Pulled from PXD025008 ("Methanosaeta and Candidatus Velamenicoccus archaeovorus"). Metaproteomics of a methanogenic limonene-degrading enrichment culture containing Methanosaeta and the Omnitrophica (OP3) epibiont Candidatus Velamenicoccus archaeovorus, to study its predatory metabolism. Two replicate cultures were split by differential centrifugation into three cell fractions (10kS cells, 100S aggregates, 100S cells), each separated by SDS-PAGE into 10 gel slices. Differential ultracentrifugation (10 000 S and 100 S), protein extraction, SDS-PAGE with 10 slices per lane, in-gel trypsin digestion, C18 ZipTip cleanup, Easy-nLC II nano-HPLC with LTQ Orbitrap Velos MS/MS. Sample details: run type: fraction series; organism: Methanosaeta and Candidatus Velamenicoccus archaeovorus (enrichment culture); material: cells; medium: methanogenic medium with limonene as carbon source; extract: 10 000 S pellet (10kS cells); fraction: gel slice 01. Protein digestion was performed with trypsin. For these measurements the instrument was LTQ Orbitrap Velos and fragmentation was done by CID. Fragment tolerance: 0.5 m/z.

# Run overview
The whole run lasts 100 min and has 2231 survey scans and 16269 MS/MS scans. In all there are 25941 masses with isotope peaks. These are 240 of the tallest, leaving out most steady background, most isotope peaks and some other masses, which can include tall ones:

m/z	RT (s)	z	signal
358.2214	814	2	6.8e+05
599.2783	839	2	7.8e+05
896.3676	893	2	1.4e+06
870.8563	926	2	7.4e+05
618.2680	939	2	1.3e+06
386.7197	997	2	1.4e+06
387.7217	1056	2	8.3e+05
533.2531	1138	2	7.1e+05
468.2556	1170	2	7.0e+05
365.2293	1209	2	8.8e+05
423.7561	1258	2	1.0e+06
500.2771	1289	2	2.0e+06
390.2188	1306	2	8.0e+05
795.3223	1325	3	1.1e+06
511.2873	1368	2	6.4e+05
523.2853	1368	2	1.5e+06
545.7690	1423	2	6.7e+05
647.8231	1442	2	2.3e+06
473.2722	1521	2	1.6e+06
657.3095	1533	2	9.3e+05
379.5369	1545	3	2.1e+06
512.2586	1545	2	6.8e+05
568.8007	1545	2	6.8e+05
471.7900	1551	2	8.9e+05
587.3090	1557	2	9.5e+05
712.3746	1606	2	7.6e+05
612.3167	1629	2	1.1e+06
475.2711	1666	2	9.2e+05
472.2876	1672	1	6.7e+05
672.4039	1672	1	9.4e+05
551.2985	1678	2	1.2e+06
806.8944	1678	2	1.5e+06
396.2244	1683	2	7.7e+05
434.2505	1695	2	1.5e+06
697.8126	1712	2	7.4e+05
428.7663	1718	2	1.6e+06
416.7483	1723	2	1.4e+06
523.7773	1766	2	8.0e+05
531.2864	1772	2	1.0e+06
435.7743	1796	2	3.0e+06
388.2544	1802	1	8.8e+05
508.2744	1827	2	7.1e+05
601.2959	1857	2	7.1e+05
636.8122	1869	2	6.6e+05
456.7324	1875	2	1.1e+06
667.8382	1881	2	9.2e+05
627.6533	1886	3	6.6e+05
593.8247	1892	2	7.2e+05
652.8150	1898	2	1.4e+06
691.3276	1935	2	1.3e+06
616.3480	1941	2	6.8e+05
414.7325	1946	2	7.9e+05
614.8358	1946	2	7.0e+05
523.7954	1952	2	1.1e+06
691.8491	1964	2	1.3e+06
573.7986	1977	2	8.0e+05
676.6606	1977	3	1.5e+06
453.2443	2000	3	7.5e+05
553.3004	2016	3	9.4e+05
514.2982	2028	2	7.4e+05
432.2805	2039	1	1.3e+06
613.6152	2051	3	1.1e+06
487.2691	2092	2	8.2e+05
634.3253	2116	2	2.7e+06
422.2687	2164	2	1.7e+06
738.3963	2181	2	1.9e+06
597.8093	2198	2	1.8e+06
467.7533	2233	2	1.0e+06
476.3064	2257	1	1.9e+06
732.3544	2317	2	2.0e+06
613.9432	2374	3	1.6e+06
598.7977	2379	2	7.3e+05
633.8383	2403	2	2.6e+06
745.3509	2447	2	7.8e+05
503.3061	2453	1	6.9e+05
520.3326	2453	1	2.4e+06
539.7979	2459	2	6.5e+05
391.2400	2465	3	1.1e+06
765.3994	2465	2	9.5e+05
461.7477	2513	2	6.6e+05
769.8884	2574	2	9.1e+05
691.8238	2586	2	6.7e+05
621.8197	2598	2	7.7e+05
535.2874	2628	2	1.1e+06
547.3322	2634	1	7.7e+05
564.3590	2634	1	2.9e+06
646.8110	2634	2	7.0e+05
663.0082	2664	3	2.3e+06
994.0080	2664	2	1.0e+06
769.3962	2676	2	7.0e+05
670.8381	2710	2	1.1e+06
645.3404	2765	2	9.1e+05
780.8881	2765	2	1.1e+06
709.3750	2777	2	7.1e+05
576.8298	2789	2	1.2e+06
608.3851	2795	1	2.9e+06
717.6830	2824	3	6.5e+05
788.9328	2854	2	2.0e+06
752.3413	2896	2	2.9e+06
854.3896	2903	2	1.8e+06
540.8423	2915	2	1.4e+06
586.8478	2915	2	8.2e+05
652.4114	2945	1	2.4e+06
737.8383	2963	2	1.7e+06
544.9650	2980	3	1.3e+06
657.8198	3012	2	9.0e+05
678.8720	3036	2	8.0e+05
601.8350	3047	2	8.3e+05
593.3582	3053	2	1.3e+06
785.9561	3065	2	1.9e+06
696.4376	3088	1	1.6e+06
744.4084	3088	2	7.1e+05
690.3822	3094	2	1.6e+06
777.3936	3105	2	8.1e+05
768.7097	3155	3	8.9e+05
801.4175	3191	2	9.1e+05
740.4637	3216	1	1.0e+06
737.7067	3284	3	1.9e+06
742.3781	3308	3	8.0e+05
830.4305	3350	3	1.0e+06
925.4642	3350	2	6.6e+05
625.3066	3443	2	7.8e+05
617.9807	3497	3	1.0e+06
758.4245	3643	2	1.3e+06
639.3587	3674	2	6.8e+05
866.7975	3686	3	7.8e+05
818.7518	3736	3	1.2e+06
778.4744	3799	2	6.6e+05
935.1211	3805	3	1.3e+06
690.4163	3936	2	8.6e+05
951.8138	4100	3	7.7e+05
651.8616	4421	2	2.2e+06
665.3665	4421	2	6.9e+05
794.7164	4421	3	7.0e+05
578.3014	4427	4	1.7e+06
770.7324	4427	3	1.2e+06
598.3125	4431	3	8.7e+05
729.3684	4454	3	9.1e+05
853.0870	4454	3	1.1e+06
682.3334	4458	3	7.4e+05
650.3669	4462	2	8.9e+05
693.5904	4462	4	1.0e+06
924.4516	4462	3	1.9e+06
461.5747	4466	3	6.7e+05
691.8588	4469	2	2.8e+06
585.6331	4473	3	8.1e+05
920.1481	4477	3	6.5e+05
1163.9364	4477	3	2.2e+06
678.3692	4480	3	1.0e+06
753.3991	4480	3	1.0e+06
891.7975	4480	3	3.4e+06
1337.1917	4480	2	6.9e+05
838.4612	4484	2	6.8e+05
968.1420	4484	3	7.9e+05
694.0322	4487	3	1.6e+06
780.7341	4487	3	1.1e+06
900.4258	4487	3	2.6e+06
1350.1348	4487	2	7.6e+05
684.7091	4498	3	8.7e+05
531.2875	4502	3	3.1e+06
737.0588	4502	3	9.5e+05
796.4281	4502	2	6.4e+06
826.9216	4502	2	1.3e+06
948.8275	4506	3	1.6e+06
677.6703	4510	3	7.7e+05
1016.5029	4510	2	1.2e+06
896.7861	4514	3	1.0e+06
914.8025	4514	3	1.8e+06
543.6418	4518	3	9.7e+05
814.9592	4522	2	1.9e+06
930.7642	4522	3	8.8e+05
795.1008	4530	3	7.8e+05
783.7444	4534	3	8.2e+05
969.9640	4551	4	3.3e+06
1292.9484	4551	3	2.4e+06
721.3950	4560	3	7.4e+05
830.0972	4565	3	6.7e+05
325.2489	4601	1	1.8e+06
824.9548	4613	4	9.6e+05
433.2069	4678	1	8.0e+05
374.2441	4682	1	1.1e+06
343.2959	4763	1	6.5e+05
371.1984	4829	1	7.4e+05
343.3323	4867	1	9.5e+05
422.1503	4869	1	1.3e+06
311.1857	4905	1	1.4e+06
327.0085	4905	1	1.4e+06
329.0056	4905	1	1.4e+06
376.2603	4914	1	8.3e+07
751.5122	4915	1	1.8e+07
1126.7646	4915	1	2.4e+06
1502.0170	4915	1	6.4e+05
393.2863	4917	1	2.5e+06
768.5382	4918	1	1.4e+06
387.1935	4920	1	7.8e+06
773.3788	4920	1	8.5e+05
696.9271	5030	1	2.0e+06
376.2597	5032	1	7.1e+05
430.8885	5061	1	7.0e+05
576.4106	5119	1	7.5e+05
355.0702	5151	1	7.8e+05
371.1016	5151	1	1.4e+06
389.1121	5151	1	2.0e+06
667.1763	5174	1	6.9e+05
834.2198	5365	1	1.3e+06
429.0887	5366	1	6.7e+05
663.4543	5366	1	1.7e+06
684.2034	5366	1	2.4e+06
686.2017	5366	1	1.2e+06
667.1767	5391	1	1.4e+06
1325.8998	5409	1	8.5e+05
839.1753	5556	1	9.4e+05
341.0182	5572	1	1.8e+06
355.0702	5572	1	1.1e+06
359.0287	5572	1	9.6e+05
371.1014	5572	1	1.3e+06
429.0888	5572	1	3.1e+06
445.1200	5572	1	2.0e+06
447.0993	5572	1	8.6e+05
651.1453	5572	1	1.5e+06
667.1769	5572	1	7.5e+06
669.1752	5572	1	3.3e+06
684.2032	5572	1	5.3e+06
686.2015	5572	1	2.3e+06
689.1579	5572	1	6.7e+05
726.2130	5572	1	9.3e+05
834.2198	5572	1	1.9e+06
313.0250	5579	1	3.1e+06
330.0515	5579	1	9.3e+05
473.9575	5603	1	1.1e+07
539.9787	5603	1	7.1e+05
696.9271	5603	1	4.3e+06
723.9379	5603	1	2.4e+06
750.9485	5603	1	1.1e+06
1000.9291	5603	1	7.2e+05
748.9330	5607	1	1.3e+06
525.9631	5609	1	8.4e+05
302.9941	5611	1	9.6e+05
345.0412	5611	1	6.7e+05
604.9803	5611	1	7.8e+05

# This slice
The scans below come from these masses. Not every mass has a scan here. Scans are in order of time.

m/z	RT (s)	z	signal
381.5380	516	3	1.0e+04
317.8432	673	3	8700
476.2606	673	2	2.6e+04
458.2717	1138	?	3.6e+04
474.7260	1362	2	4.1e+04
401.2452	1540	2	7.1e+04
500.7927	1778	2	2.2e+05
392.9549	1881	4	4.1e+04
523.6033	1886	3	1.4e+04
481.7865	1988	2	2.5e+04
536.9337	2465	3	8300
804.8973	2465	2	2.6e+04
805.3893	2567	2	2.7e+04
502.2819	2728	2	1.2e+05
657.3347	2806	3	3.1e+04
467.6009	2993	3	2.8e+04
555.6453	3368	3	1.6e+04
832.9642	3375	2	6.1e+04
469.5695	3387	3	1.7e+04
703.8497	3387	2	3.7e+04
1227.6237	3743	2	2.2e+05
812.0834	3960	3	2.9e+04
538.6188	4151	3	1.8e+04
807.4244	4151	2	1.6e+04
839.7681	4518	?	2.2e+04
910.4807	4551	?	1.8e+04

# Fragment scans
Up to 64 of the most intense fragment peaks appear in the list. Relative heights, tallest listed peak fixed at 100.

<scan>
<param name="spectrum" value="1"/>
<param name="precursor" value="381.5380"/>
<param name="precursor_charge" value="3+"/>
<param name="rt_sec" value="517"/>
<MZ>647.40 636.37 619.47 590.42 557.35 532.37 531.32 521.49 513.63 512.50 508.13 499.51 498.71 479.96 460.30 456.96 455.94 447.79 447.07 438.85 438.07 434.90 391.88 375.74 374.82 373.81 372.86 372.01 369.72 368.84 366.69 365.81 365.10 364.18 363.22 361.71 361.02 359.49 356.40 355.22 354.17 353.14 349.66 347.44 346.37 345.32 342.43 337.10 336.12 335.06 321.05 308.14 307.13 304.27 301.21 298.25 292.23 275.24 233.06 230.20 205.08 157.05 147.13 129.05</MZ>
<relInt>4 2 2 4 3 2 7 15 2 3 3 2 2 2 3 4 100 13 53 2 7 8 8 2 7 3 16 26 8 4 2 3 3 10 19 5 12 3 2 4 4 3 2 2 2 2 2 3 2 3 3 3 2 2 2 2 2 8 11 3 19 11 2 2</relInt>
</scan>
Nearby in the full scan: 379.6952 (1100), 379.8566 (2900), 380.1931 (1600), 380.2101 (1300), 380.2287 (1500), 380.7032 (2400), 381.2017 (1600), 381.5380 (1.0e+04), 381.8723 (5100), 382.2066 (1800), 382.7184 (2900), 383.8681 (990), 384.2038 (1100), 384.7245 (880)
Ion assignments: 147.13 [y1+]; 275.24 [y2+]; 391.88 [y7++]; 455.94 [y8++]; 521.49 [y9++]; 233.06 [b2+]; 361.02 [b3+]; 205.08 [a2+]; 447.07 [y8-H2O++ or y8-NH3++]
Proposed peptide: TMQALAHDKK
Est. probability: 55%

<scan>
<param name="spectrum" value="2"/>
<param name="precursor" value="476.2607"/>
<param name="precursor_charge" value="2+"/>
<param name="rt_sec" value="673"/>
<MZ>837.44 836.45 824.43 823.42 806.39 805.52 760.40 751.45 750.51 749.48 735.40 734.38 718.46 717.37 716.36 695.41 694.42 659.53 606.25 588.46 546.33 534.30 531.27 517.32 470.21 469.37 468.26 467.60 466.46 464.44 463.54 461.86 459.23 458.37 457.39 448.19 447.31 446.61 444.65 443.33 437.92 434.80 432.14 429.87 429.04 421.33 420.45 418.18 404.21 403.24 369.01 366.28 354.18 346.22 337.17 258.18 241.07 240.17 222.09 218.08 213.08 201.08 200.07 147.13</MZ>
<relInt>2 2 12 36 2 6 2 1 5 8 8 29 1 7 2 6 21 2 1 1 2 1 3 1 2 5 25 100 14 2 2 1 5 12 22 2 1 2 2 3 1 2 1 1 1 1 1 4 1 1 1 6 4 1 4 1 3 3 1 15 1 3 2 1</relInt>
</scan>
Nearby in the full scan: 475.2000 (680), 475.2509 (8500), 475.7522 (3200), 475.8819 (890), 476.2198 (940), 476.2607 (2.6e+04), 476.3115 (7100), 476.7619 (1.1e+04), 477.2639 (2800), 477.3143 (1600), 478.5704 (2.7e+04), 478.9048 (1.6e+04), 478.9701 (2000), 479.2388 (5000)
Ion assignments: 218.08 [y2+]; 418.18 [y4+]; 531.27 [y5+]; 694.42 [y6+]; 823.42 [y7+]; 734.38 [b6+]; 201.08 [y2-NH3+]; 240.17 [b2-H2O+]; 717.37 [b6-NH3+]; 467.60 [parent-H2O++]; 695.41 [y6+ isotope]; 718.46 [b6-NH3+ isotope]; 735.40 [b6+ isotope]; 824.43 [y7+ isotope]
Proposed peptide: KEYIAEAK
Est. probability: 99%

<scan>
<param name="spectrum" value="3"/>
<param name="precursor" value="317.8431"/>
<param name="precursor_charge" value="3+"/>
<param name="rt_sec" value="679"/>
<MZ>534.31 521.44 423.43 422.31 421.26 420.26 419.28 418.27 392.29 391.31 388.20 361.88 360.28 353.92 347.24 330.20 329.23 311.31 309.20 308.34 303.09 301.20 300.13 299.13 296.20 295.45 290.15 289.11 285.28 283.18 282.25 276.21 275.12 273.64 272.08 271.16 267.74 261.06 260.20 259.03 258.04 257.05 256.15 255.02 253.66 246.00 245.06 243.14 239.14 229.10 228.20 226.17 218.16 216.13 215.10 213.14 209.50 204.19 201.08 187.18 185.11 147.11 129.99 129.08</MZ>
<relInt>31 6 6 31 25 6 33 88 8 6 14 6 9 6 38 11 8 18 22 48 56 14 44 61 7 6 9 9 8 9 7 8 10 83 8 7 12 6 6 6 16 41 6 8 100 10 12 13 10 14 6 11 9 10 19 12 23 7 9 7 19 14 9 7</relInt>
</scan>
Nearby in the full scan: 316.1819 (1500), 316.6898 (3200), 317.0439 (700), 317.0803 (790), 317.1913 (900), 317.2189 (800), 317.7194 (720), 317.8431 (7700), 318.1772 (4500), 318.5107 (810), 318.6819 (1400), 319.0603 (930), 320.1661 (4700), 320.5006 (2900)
Ion assignments: 147.11 [y1+]; 218.16 [y2+]; 347.24 [y3+]; 418.27 [y4+]; 421.26 [b3+]; 534.31 [b4+]; 267.74 [b4++]; 303.09 [b5++]; 129.08 [y1-H2O+]; 329.23 [y3-H2O+]; 330.20 [y3-NH3+]; 419.28 [y4+ isotope]
Proposed peptide: KEYIAEAK
Est. probability: 99%

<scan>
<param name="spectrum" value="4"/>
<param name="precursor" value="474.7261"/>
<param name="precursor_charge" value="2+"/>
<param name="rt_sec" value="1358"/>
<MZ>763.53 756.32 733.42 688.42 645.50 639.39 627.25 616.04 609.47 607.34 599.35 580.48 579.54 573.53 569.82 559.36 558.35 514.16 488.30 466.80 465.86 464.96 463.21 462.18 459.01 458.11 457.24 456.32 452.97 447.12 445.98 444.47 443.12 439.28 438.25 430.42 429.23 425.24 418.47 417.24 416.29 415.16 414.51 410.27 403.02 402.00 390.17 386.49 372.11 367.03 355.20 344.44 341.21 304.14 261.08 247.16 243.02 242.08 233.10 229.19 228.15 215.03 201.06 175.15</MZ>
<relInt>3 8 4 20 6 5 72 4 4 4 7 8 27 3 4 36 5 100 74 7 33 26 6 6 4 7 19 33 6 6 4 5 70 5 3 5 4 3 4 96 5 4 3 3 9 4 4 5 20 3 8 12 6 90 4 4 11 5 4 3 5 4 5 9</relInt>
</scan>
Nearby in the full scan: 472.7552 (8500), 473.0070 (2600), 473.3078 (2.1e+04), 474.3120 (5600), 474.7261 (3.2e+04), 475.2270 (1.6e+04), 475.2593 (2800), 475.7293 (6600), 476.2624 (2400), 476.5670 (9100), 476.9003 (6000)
Ion assignments: 175.15 [y1+]; 304.14 [y2+]; 417.24 [y3+]; 488.30 [y4+]; 559.36 [y5+]; 688.42 [y6+]; 261.08 [b2+]; 390.17 [b3+]; 243.02 [b2-H2O+]; 372.11 [b3-H2O+]; 443.12 [b4-H2O+]; 514.16 [b5-H2O+]; 627.25 [b6-H2O+]; 756.32 [b7-H2O+]; 233.10 [a2+]; 465.86 [parent-H2O++]
Proposed peptide: EMEAAIER
Est. probability: 99%

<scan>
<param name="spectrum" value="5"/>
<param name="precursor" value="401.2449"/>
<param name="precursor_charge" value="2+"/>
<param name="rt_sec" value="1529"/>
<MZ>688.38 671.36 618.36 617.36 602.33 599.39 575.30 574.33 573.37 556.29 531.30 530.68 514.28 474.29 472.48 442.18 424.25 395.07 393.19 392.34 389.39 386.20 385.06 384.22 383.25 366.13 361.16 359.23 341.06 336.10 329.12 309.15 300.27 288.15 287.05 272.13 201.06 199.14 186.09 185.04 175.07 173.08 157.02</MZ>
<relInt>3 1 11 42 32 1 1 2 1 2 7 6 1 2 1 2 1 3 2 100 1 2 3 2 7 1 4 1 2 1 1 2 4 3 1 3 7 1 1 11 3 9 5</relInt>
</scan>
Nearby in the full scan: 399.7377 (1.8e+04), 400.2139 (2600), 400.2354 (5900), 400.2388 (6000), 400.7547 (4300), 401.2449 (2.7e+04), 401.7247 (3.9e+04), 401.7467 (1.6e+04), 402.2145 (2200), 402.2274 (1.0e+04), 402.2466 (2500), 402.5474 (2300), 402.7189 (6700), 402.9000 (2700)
Ion assignments: 175.07 [y1+]; 288.15 [y2+]; 617.36 [y5+]; 309.15 [y5++]; 688.38 [y6+]; 185.04 [b2+]; 272.13 [b3+]; 392.34 [parent-H2O++]; 618.36 [y5+ isotope]
Proposed peptide: LASEIIR
Est. probability: 75%

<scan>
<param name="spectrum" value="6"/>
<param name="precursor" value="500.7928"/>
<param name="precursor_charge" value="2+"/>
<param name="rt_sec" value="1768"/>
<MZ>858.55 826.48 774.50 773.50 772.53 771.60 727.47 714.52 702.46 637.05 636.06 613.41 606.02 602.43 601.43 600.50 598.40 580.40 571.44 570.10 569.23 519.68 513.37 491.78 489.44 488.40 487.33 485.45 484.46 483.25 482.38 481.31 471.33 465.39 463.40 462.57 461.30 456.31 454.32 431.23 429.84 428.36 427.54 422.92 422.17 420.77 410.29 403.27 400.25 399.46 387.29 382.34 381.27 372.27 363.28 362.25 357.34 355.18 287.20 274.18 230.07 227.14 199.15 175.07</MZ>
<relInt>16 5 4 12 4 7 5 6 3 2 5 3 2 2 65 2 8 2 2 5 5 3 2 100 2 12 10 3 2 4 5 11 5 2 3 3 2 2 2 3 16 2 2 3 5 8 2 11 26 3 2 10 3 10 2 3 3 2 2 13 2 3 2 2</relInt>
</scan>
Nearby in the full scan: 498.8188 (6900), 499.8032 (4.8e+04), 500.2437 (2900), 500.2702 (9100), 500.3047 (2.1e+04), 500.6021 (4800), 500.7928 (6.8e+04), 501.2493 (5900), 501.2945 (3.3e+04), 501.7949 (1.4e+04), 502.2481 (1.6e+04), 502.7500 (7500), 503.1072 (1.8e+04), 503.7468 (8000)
Ion assignments: 175.07 [y1+]; 274.18 [y2+]; 403.27 [y3+]; 601.43 [y5+]; 714.52 [y6+]; 771.60 [y7+]; 858.55 [y8+]; 429.84 [y8++]; 287.20 [b4+]; 400.25 [b5+]; 598.40 [b7+]; 727.47 [b8+]; 826.48 [b9+]; 382.34 [b5-H2O+]; 481.31 [b6-H2O+]; 580.40 [b7-H2O+]; 372.27 [a5+]; 471.33 [a6+]; 491.78 [parent-H2O++]; 482.38 [b6-H2O+ isotope]; 602.43 [y5+ isotope]; 772.53 [y7+ isotope]
Proposed peptide: AASGIVVEVR
Est. probability: 99%

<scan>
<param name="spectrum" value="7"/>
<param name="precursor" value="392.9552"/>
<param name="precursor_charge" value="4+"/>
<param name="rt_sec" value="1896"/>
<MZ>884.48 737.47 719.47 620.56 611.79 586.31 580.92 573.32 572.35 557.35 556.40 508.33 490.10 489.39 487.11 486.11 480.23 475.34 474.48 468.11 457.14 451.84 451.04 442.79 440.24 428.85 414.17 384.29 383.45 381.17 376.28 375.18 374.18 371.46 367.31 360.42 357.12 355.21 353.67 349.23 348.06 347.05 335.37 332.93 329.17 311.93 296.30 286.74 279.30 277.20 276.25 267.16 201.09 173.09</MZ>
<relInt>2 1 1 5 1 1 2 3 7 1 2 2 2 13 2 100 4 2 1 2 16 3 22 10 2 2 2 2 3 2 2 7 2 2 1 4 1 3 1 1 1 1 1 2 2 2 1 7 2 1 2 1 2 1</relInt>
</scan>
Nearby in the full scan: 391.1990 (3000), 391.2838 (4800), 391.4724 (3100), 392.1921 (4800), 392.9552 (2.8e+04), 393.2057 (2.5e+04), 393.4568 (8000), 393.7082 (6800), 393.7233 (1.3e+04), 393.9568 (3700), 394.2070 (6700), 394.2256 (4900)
Ion assignments: 475.34 [y3+]; 572.35 [y4+]; 286.74 [y4++]; 371.46 [y9+++]; 486.11 [y12+++]; 201.09 [b2+]; 451.04 [y11-H2O+++]; 440.24 [b4-H2O+]; 457.14 [y11+++ or y3-H2O+]; 573.32 [y4+ isotope]
Proposed peptide: ISEQAHAIFPYHR
Est. probability: 99%

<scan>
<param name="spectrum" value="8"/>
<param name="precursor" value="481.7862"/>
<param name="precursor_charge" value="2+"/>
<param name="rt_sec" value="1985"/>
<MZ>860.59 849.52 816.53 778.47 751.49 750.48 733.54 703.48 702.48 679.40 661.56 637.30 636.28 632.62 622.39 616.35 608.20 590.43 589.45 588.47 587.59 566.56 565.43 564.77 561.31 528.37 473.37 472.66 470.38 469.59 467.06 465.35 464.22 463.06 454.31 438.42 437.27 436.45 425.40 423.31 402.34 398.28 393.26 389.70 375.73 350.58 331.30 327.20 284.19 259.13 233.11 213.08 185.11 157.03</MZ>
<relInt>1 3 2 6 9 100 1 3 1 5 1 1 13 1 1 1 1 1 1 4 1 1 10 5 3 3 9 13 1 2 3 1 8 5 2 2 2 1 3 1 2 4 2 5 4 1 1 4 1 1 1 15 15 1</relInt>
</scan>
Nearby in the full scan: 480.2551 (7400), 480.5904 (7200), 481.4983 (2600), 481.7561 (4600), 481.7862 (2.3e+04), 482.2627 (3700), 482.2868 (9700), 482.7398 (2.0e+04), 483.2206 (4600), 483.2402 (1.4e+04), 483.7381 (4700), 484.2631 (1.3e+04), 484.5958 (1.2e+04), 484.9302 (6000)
Ion assignments: 402.34 [y4+]; 565.43 [y5+]; 636.28 [y6+]; 750.48 [y7+]; 375.73 [y7++]; 849.52 [y8+]; 425.40 [y8++]; 213.08 [b2+]; 327.20 [b3+]; 398.28 [b4+]; 561.31 [b5+]; 703.48 [b7+]; 185.11 [a2+]; 472.66 [parent-H2O++]; 566.56 [y5+ isotope]; 637.30 [y6+ isotope]; 751.49 [y7+ isotope]
Proposed peptide: LVNAYAALK
Est. probability: 99%

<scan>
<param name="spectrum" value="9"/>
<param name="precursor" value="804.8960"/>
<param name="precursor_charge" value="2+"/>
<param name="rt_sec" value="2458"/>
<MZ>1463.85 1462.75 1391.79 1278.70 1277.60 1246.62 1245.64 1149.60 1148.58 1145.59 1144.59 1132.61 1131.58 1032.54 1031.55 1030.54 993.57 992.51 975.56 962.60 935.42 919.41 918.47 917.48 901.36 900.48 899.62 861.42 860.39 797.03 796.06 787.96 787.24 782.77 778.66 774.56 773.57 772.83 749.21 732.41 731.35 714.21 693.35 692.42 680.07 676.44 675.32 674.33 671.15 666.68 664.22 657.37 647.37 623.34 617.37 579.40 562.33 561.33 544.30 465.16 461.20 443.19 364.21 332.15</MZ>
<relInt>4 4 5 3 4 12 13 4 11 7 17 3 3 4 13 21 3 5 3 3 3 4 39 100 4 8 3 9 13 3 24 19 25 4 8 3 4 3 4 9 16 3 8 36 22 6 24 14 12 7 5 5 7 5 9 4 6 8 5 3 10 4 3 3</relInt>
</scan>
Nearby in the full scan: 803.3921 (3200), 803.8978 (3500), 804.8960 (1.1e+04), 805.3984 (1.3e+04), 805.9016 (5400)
Ion assignments: 332.15 [y3+]; 461.20 [y4+]; 617.37 [y6+]; 731.35 [y7+]; 860.39 [y8+]; 917.48 [y9+]; 1030.54 [y10+]; 1144.59 [y11+]; 1245.64 [y12+]; 623.34 [y12++]; 680.07 [y13++]; 364.21 [b3+]; 465.16 [b4+]; 579.40 [b5+]; 692.42 [b6+]; 992.51 [b9+]; 1148.58 [b11+]; 1277.60 [b12+]; 1391.79 [b13+]; 1462.75 [b14+]; 443.19 [y4-H2O+]; 900.48 [y9-NH3+]; 561.33 [b5-H2O+]; 674.33 [b6-H2O+]; 675.32 [b6-NH3+]; 975.56 [b9-NH3+]; 1131.58 [b11-NH3+]; 796.06 [parent-H2O++]; 676.44 [b6-NH3+ isotope]; 693.35 [b6+ isotope]; 901.36 [y9-NH3+ isotope]; 918.47 [y9+ isotope]; 993.57 [b9+ isotope]; 1145.59 [y11+ isotope]; 1149.60 [b11+ isotope]; 1246.62 [y12+ isotope]; 1278.70 [b12+ isotope]; 1463.85 [b14+ isotope]
Proposed peptide: SYLTNIGENGVENAK
Est. probability: 99%

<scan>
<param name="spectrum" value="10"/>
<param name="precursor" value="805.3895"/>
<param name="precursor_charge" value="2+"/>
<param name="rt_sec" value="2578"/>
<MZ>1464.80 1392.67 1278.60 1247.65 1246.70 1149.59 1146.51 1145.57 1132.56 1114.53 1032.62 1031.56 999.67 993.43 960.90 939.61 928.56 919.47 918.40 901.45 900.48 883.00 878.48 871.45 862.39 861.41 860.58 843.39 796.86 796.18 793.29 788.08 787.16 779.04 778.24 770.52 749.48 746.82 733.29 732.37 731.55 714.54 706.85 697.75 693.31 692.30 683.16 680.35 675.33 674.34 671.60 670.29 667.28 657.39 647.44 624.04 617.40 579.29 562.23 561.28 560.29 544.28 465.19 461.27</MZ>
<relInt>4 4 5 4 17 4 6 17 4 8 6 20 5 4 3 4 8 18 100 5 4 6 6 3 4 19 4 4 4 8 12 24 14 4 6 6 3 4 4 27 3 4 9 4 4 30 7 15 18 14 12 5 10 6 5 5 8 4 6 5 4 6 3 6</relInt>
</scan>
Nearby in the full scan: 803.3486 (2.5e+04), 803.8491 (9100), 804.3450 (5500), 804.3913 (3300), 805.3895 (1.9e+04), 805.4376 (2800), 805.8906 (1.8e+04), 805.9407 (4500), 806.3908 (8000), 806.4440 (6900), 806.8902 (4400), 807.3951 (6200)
Relative to scan 9, the neutral mass is about 0.99 Da heavier. The peaks in common include that scan's b4+, b5+, b6+, y4+, y6+ and y13++.
Ion assignments: 461.27 [y4+]; 560.29 [y5+]; 617.40 [y6+]; 732.37 [y7+]; 861.41 [y8+]; 918.40 [y9+]; 1031.56 [y10+]; 1145.57 [y11+]; 1246.70 [y12+]; 680.35 [y13++]; 465.19 [b4+]; 579.29 [b5+]; 692.30 [b6+]; 749.48 [b7+]; 878.48 [b8+]; 993.43 [b9+]; 1149.59 [b11+]; 1278.60 [b12+]; 1392.67 [b13+]; 843.39 [y8-H2O+]; 900.48 [y9-H2O+]; 901.45 [y9-NH3+]; 671.60 [y13-H2O++]; 561.28 [b5-H2O+]; 562.23 [b5-NH3+]; 674.34 [b6-H2O+]; 675.33 [b6-NH3+]; 860.58 [b8-H2O+]; 1132.56 [b11-NH3+]; 693.31 [b6+ isotope]; 733.29 [y7+ isotope]; 862.39 [y8+ isotope]; 919.47 [y9+ isotope]; 1146.51 [y11+ isotope]; 1247.65 [y12+ isotope]
Proposed peptide: SYLTNIGEN[+0.9840]GVENAK
Est. probability: 99%

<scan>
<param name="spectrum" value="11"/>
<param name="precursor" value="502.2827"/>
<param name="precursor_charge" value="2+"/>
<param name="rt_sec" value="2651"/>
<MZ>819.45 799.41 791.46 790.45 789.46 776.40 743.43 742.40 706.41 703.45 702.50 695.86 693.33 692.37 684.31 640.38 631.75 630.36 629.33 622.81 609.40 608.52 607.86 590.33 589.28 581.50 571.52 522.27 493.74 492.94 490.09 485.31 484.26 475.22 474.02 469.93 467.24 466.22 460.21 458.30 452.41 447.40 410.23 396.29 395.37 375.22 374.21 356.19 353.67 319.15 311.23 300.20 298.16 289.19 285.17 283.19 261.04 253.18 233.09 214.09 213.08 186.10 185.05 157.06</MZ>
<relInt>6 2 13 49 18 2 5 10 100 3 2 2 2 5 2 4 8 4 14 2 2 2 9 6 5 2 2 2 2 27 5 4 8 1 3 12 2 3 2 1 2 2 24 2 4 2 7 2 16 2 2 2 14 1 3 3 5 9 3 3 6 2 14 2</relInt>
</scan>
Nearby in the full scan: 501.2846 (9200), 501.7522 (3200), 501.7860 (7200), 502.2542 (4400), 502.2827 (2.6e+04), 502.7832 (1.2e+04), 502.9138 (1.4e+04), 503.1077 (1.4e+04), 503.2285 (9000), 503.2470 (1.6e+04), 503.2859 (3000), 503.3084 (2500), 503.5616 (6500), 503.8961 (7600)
Ion assignments: 706.41 [y6+]; 353.67 [y6++]; 819.45 [y7+]; 410.23 [y7++]; 185.05 [b2+]; 298.16 [b3+]; 395.37 [b4+]
Proposed peptide: LAIPGEFTR
Est. probability: 65%

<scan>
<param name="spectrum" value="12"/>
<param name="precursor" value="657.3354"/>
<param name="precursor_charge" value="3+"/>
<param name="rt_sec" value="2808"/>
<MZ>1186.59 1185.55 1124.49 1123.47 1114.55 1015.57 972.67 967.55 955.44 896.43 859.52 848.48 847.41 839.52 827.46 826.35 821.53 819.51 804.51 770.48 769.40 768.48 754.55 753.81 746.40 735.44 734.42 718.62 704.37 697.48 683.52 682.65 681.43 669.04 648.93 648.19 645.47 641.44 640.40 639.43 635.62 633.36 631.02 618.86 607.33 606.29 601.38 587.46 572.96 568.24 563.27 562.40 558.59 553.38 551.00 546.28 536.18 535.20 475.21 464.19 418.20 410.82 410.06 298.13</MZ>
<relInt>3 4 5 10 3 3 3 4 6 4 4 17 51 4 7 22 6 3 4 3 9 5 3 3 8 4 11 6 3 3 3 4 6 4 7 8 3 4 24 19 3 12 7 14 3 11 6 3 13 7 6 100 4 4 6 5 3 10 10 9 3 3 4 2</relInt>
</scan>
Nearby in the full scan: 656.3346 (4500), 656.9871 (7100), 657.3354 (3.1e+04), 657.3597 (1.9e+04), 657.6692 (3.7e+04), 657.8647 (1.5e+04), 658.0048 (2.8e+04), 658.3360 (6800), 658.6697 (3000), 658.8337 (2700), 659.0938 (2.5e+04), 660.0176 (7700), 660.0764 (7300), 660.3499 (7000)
Ion assignments: 464.19 [y4+]; 535.20 [y5+]; 606.29 [y6+]; 769.40 [y7+]; 826.35 [y8+]; 955.44 [y9+]; 1123.47 [y11+]; 562.40 [y11++]; 618.86 [y12++]; 734.42 [b6+]; 1015.57 [b9+]; 572.96 [b10++]; 601.38 [b11++]; 819.51 [a7+]; 847.41 [b7+ or b16++]; 536.18 [y5+ isotope]; 607.33 [y6+ isotope]; 735.44 [b6+ isotope]; 770.48 [y7+ isotope]; 827.46 [y8+ isotope]; 1124.49 [y11+ isotope]
Proposed peptide: LKEISYIPAEGYAAGEMK
Est. probability: 90%

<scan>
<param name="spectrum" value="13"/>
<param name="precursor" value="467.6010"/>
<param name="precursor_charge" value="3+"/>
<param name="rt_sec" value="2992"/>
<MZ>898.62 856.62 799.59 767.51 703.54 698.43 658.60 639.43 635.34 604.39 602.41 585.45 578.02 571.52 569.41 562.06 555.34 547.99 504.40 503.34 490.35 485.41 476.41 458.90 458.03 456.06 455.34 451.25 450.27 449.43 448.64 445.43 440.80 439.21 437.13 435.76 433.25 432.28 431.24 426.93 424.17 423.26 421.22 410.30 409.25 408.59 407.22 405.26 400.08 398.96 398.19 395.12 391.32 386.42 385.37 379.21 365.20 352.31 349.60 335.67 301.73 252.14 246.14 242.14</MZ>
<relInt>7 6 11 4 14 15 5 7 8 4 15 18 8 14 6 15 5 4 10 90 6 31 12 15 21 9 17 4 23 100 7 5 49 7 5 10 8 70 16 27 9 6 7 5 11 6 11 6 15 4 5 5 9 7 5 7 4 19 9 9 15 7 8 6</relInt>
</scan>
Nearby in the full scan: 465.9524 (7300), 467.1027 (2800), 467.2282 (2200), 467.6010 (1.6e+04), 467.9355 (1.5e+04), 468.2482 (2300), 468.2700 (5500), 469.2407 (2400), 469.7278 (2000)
Ion assignments: 246.14 [y2+]; 432.28 [y3+]; 503.34 [y4+]; 602.41 [y5+]; 301.73 [y5++]; 703.54 [y6+]; 352.31 [y6++]; 585.45 [b5+]; 698.43 [b6+]; 799.59 [b7+]; 898.62 [b8+]; 485.41 [b9++]; 571.52 [y10-H2O++]; 391.32 [b7-H2O++]; 440.80 [b8-H2O++]; 476.41 [b9-H2O++]; 449.43 [y8-H2O++ or b8++]; 433.25 [y3+ isotope]; 504.40 [y4+ isotope]
Proposed peptide: LKEDVLTVAWAR
Est. probability: 99%

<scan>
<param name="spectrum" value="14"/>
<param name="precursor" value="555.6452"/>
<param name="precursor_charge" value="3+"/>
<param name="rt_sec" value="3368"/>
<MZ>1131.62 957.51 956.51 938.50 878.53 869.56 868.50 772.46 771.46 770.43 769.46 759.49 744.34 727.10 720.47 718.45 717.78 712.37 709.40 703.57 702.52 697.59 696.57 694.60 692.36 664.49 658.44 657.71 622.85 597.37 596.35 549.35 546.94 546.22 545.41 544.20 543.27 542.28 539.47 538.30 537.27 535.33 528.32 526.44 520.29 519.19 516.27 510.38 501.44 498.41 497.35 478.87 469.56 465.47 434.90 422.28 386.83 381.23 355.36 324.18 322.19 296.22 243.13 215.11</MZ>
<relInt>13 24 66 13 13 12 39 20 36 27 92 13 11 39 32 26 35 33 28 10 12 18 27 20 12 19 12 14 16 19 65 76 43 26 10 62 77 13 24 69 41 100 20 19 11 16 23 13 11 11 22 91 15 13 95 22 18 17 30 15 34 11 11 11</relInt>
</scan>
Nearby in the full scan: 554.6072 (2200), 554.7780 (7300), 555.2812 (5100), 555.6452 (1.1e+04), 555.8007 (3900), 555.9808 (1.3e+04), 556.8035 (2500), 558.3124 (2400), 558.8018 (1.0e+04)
Ion assignments: 546.22 [y4+]; 386.83 [y6++]; 956.51 [y8+]; 478.87 [y8++]; 535.33 [y9++]; 727.10 [y13++]; 497.35 [b5+]; 596.35 [b6+]; 709.40 [b7+]; 355.36 [b7++]; 528.32 [y4-H2O+]; 597.37 [b6+ isotope]; 957.51 [y8+ isotope]
Proposed peptide: IVAVNVLPSPEEIER
Est. probability: 90%

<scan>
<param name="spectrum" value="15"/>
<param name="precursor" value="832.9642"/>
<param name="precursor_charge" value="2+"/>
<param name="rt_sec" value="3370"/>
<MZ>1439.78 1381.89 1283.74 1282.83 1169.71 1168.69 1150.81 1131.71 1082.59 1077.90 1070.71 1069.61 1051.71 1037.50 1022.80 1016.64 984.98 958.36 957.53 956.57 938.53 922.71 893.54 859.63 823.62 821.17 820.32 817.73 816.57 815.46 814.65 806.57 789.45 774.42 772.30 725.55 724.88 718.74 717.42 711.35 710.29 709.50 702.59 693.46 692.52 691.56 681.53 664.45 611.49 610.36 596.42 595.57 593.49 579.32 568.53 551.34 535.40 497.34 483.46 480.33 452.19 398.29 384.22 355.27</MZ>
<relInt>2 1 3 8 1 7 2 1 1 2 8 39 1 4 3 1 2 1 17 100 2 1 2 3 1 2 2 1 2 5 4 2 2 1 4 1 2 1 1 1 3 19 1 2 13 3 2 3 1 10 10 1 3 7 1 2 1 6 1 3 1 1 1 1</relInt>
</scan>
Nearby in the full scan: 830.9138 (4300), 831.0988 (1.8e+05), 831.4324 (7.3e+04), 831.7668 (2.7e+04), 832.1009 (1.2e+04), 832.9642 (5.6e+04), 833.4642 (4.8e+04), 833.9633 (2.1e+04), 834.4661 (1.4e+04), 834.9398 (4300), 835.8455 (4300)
The same neutral mass as scan 14, in a different charge state and at about the same time. The peaks in common include scan 14's b5+, b6+, b7+ and y8+.
Ion assignments: 772.30 [y6+]; 956.57 [y8+]; 1069.61 [y9+]; 1168.69 [y10+]; 1282.83 [y11+]; 497.34 [b5+]; 596.42 [b6+]; 709.50 [b7+]; 1150.81 [y10-H2O+]; 480.33 [b5-NH3+]; 579.32 [b6-NH3+]; 692.52 [b7-NH3+]; 789.45 [b8-NH3+]; 681.53 [a7+]; 693.46 [b7-NH3+ isotope]; 957.53 [y8+ isotope]; 1070.71 [y9+ isotope]; 1169.71 [y10+ isotope]; 1283.74 [y11+ isotope]
Proposed peptide: IVAVNVLPSPEEIER
Est. probability: 99%

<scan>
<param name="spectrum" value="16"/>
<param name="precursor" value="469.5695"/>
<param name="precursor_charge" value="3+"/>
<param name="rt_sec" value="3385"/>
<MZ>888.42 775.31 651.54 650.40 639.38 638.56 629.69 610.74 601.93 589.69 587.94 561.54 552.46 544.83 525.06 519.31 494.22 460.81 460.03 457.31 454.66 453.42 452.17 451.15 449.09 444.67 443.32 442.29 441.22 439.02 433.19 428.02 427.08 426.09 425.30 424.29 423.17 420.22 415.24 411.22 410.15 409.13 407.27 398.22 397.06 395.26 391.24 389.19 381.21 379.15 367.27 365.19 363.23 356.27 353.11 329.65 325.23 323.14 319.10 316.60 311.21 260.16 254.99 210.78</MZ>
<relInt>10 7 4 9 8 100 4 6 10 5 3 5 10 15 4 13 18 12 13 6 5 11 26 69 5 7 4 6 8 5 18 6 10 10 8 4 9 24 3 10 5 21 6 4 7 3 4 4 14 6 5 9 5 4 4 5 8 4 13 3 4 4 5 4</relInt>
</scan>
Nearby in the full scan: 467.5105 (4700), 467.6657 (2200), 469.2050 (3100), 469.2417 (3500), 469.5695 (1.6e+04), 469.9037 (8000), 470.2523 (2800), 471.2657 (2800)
Ion assignments: 319.10 [y3+]; 420.22 [y4+]; 519.31 [y5+]; 449.09 [b4+]; 775.31 [b6+]; 888.42 [b7+]; 494.22 [b8++]; 544.83 [b9++]; 552.46 [y9-H2O++]; 601.93 [y10-H2O++]
Proposed peptide: ADVYYYLVTGSR
Est. probability: 90%

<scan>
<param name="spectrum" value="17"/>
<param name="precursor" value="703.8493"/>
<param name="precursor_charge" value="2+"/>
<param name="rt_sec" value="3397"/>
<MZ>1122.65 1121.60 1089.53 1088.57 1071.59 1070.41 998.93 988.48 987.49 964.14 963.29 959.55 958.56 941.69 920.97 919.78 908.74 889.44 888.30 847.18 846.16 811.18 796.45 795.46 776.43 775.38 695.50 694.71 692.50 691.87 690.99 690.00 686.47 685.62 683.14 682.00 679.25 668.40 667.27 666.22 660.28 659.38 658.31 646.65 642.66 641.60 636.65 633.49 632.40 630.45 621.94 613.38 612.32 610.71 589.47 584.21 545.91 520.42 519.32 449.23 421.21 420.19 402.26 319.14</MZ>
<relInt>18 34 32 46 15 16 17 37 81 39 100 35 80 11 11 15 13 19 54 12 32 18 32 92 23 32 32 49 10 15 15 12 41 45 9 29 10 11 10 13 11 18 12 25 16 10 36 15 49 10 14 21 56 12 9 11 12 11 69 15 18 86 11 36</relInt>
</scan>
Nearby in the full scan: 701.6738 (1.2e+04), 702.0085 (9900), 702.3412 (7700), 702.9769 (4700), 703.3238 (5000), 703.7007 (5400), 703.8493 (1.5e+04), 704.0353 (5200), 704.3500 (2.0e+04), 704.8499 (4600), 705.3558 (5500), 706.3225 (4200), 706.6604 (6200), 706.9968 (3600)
The same neutral mass as scan 16, in a different charge state and at about the same time. Recurring here: that scan's b4+, b6+, b7+, y3+, y4+ and y5+.
Ion assignments: 319.14 [y3+]; 420.19 [y4+]; 519.32 [y5+]; 632.40 [y6+]; 795.46 [y7+]; 958.56 [y8+]; 1121.60 [y9+]; 668.40 [y11++]; 449.23 [b4+]; 612.32 [b5+]; 775.38 [b6+]; 888.30 [b7+]; 987.49 [b8+]; 1088.57 [b9+]; 402.26 [y4-H2O+]; 584.21 [a5+]; 694.71 [parent-H2O++]; 520.42 [y5+ isotope]; 613.38 [b5+ isotope]; 633.49 [y6+ isotope]; 796.45 [y7+ isotope]; 889.44 [b7+ isotope]; 959.55 [y8+ isotope]; 988.48 [b8+ isotope]; 1089.53 [b9+ isotope]; 1122.65 [y9+ isotope]
Proposed peptide: ADVYYYLVTGSR
Est. probability: 99%

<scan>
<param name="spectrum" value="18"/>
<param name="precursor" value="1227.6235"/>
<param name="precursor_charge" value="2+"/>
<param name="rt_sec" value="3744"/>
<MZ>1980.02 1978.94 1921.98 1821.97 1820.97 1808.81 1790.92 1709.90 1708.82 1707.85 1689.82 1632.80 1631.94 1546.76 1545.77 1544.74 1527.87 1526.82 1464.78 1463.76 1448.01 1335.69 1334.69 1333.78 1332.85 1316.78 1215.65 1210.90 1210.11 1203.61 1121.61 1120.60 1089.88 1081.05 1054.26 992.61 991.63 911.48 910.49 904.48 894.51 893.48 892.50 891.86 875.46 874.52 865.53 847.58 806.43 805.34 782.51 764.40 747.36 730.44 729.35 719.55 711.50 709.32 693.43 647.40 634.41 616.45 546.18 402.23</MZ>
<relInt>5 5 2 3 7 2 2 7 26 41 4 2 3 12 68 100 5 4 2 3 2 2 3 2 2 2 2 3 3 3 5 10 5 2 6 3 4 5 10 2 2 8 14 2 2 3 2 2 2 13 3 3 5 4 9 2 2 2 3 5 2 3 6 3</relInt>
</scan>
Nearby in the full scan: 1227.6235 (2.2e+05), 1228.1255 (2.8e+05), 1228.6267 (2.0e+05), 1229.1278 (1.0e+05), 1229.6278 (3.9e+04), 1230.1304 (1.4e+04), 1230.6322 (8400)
Ion assignments: 402.23 [y4+]; 546.18 [y6+]; 647.40 [y7+]; 805.34 [y9+]; 904.48 [y10+]; 991.63 [y11+]; 1120.60 [y12+]; 1332.85 [y14+]; 1544.74 [y16+]; 1707.85 [y17+]; 1820.97 [y18+]; 1921.98 [y19+]; 1978.94 [y20+]; 1054.26 [y21++]; 1089.88 [y22++]; 747.36 [b7+]; 910.49 [b8+]; 1334.69 [b12+]; 1463.76 [b13+]; 1215.65 [y13-H2O+]; 1526.82 [y16-H2O+]; 1527.87 [y16-NH3+]; 1689.82 [y17-H2O+]; 616.45 [b6-H2O+]; 729.35 [b7-H2O+]; 892.50 [b8-H2O+]; 1203.61 [b11-H2O+]; 1316.78 [b12-H2O+]; 1631.94 [b15-H2O+]; 1790.92 [b17-NH3+]; 806.43 [y9+ isotope]; 911.48 [b8+ isotope]; 992.61 [y11+ isotope]; 1121.61 [y12+ isotope]; 1333.78 [y14+ isotope]; 1335.69 [b12+ isotope]; 1464.78 [b13+ isotope]; 1545.77 [y16+ isotope]; 1708.82 [y17+ isotope]; 1821.97 [y18+ isotope]; 1980.02 [y20+ isotope]
Proposed peptide: YLAQGTLYPDVIESVSATGSPSAK
Est. probability: 99%

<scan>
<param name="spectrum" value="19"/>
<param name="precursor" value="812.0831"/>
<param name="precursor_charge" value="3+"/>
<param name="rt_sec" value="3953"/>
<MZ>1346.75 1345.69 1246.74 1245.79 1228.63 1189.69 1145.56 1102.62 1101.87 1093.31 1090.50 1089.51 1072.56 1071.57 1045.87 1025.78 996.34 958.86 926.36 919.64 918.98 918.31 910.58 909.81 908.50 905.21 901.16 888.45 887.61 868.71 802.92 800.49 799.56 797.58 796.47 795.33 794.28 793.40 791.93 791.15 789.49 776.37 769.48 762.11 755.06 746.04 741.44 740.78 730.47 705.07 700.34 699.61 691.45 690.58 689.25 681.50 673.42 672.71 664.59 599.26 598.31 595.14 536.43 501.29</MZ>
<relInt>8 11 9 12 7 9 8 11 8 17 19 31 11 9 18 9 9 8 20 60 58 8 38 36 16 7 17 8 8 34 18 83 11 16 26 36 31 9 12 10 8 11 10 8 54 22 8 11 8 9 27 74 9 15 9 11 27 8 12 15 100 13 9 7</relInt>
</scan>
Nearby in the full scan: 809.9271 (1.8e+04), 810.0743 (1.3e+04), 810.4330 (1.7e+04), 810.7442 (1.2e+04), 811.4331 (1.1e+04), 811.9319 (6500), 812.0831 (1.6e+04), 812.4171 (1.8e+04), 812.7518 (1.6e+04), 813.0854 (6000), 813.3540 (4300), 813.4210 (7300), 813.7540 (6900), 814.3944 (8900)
Ion assignments: 501.29 [y5+]; 598.31 [y6+]; 926.36 [y9+]; 1089.51 [y10+]; 776.37 [b6+]; 1189.69 [b10+]; 1345.69 [b12+]; 755.06 [b13++]; 868.71 [b15++]; 918.98 [b16++]; 996.34 [b18++]; 1101.87 [b20++]; 795.33 [y8-H2O+]; 746.04 [b13-H2O++]; 1072.56 [b9-H2O+ or y10-NH3+]; 599.26 [y6+ isotope]; 1346.75 [b12+ isotope]
Proposed peptide: YRDLVESLNVGVYINTPGPDGR
Est. probability: 99%

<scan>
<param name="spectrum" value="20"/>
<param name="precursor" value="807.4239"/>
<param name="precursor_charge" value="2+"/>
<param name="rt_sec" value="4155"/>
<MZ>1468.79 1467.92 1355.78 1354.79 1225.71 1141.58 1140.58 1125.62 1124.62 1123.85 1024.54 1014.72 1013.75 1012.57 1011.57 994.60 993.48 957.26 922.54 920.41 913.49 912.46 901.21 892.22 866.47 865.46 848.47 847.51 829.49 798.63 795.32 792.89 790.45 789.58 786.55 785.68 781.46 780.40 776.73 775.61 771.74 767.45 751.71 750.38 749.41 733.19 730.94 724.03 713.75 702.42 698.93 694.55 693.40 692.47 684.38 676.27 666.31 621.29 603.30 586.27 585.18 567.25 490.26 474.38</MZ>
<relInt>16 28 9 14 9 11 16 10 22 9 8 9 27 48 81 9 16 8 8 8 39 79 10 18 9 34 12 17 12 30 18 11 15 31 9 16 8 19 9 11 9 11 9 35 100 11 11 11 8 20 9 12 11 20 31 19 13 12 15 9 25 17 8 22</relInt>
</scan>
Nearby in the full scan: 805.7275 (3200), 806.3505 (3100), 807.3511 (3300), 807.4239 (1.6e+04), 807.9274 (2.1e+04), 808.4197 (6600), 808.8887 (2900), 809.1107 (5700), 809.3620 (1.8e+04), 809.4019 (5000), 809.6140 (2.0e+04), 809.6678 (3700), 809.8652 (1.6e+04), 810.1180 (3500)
Ion assignments: 474.38 [y4+]; 621.29 [y5+]; 692.47 [y6+]; 749.41 [y7+]; 912.46 [y8+]; 1011.57 [y9+]; 1124.62 [y10+]; 1225.71 [y11+]; 1354.79 [y12+]; 713.75 [y13++]; 490.26 [b5+]; 603.30 [b6+]; 702.42 [b7+]; 865.46 [b8+]; 922.54 [b9+]; 993.48 [b10+]; 1140.58 [b11+]; 684.38 [b7-H2O+]; 847.51 [b8-H2O+]; 798.63 [parent-H2O++]; 693.40 [y6+ isotope]; 750.38 [y7+ isotope]; 866.47 [b8+ isotope]; 913.49 [y8+ isotope]; 1012.57 [y9+ isotope]; 1125.62 [y10+ isotope]; 1141.58 [b11+ isotope]; 1355.78 [y12+ isotope]
Proposed peptide: STAETIVYGAFDVIK
Est. probability: 99%

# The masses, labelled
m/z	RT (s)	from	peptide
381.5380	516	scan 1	TMQALAHDKK (uncertain)
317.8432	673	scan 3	KEYIAEAK
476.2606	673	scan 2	KEYIAEAK
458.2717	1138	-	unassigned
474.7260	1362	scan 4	EMEAAIER
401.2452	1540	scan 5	LASEIIR (uncertain)
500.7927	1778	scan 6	AASGIVVEVR
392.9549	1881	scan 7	ISEQAHAIFPYHR
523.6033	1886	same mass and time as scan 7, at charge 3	ISEQAHAIFPYHR
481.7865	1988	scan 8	LVNAYAALK
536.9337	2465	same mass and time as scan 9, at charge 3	SYLTNIGENGVENAK
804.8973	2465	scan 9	SYLTNIGENGVENAK
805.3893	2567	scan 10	SYLTNIGEN[+0.9840]GVENAK
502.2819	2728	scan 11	LAIPGEFTR (uncertain)
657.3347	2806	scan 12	LKEISYIPAEGYAAGEMK
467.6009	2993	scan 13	LKEDVLTVAWAR
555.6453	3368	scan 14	IVAVNVLPSPEEIER
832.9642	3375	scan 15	IVAVNVLPSPEEIER
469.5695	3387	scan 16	ADVYYYLVTGSR
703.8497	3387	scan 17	ADVYYYLVTGSR
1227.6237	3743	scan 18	YLAQGTLYPDVIESVSATGSPSAK
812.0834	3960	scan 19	YRDLVESLNVGVYINTPGPDGR
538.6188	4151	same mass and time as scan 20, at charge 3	STAETIVYGAFDVIK
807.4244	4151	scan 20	STAETIVYGAFDVIK
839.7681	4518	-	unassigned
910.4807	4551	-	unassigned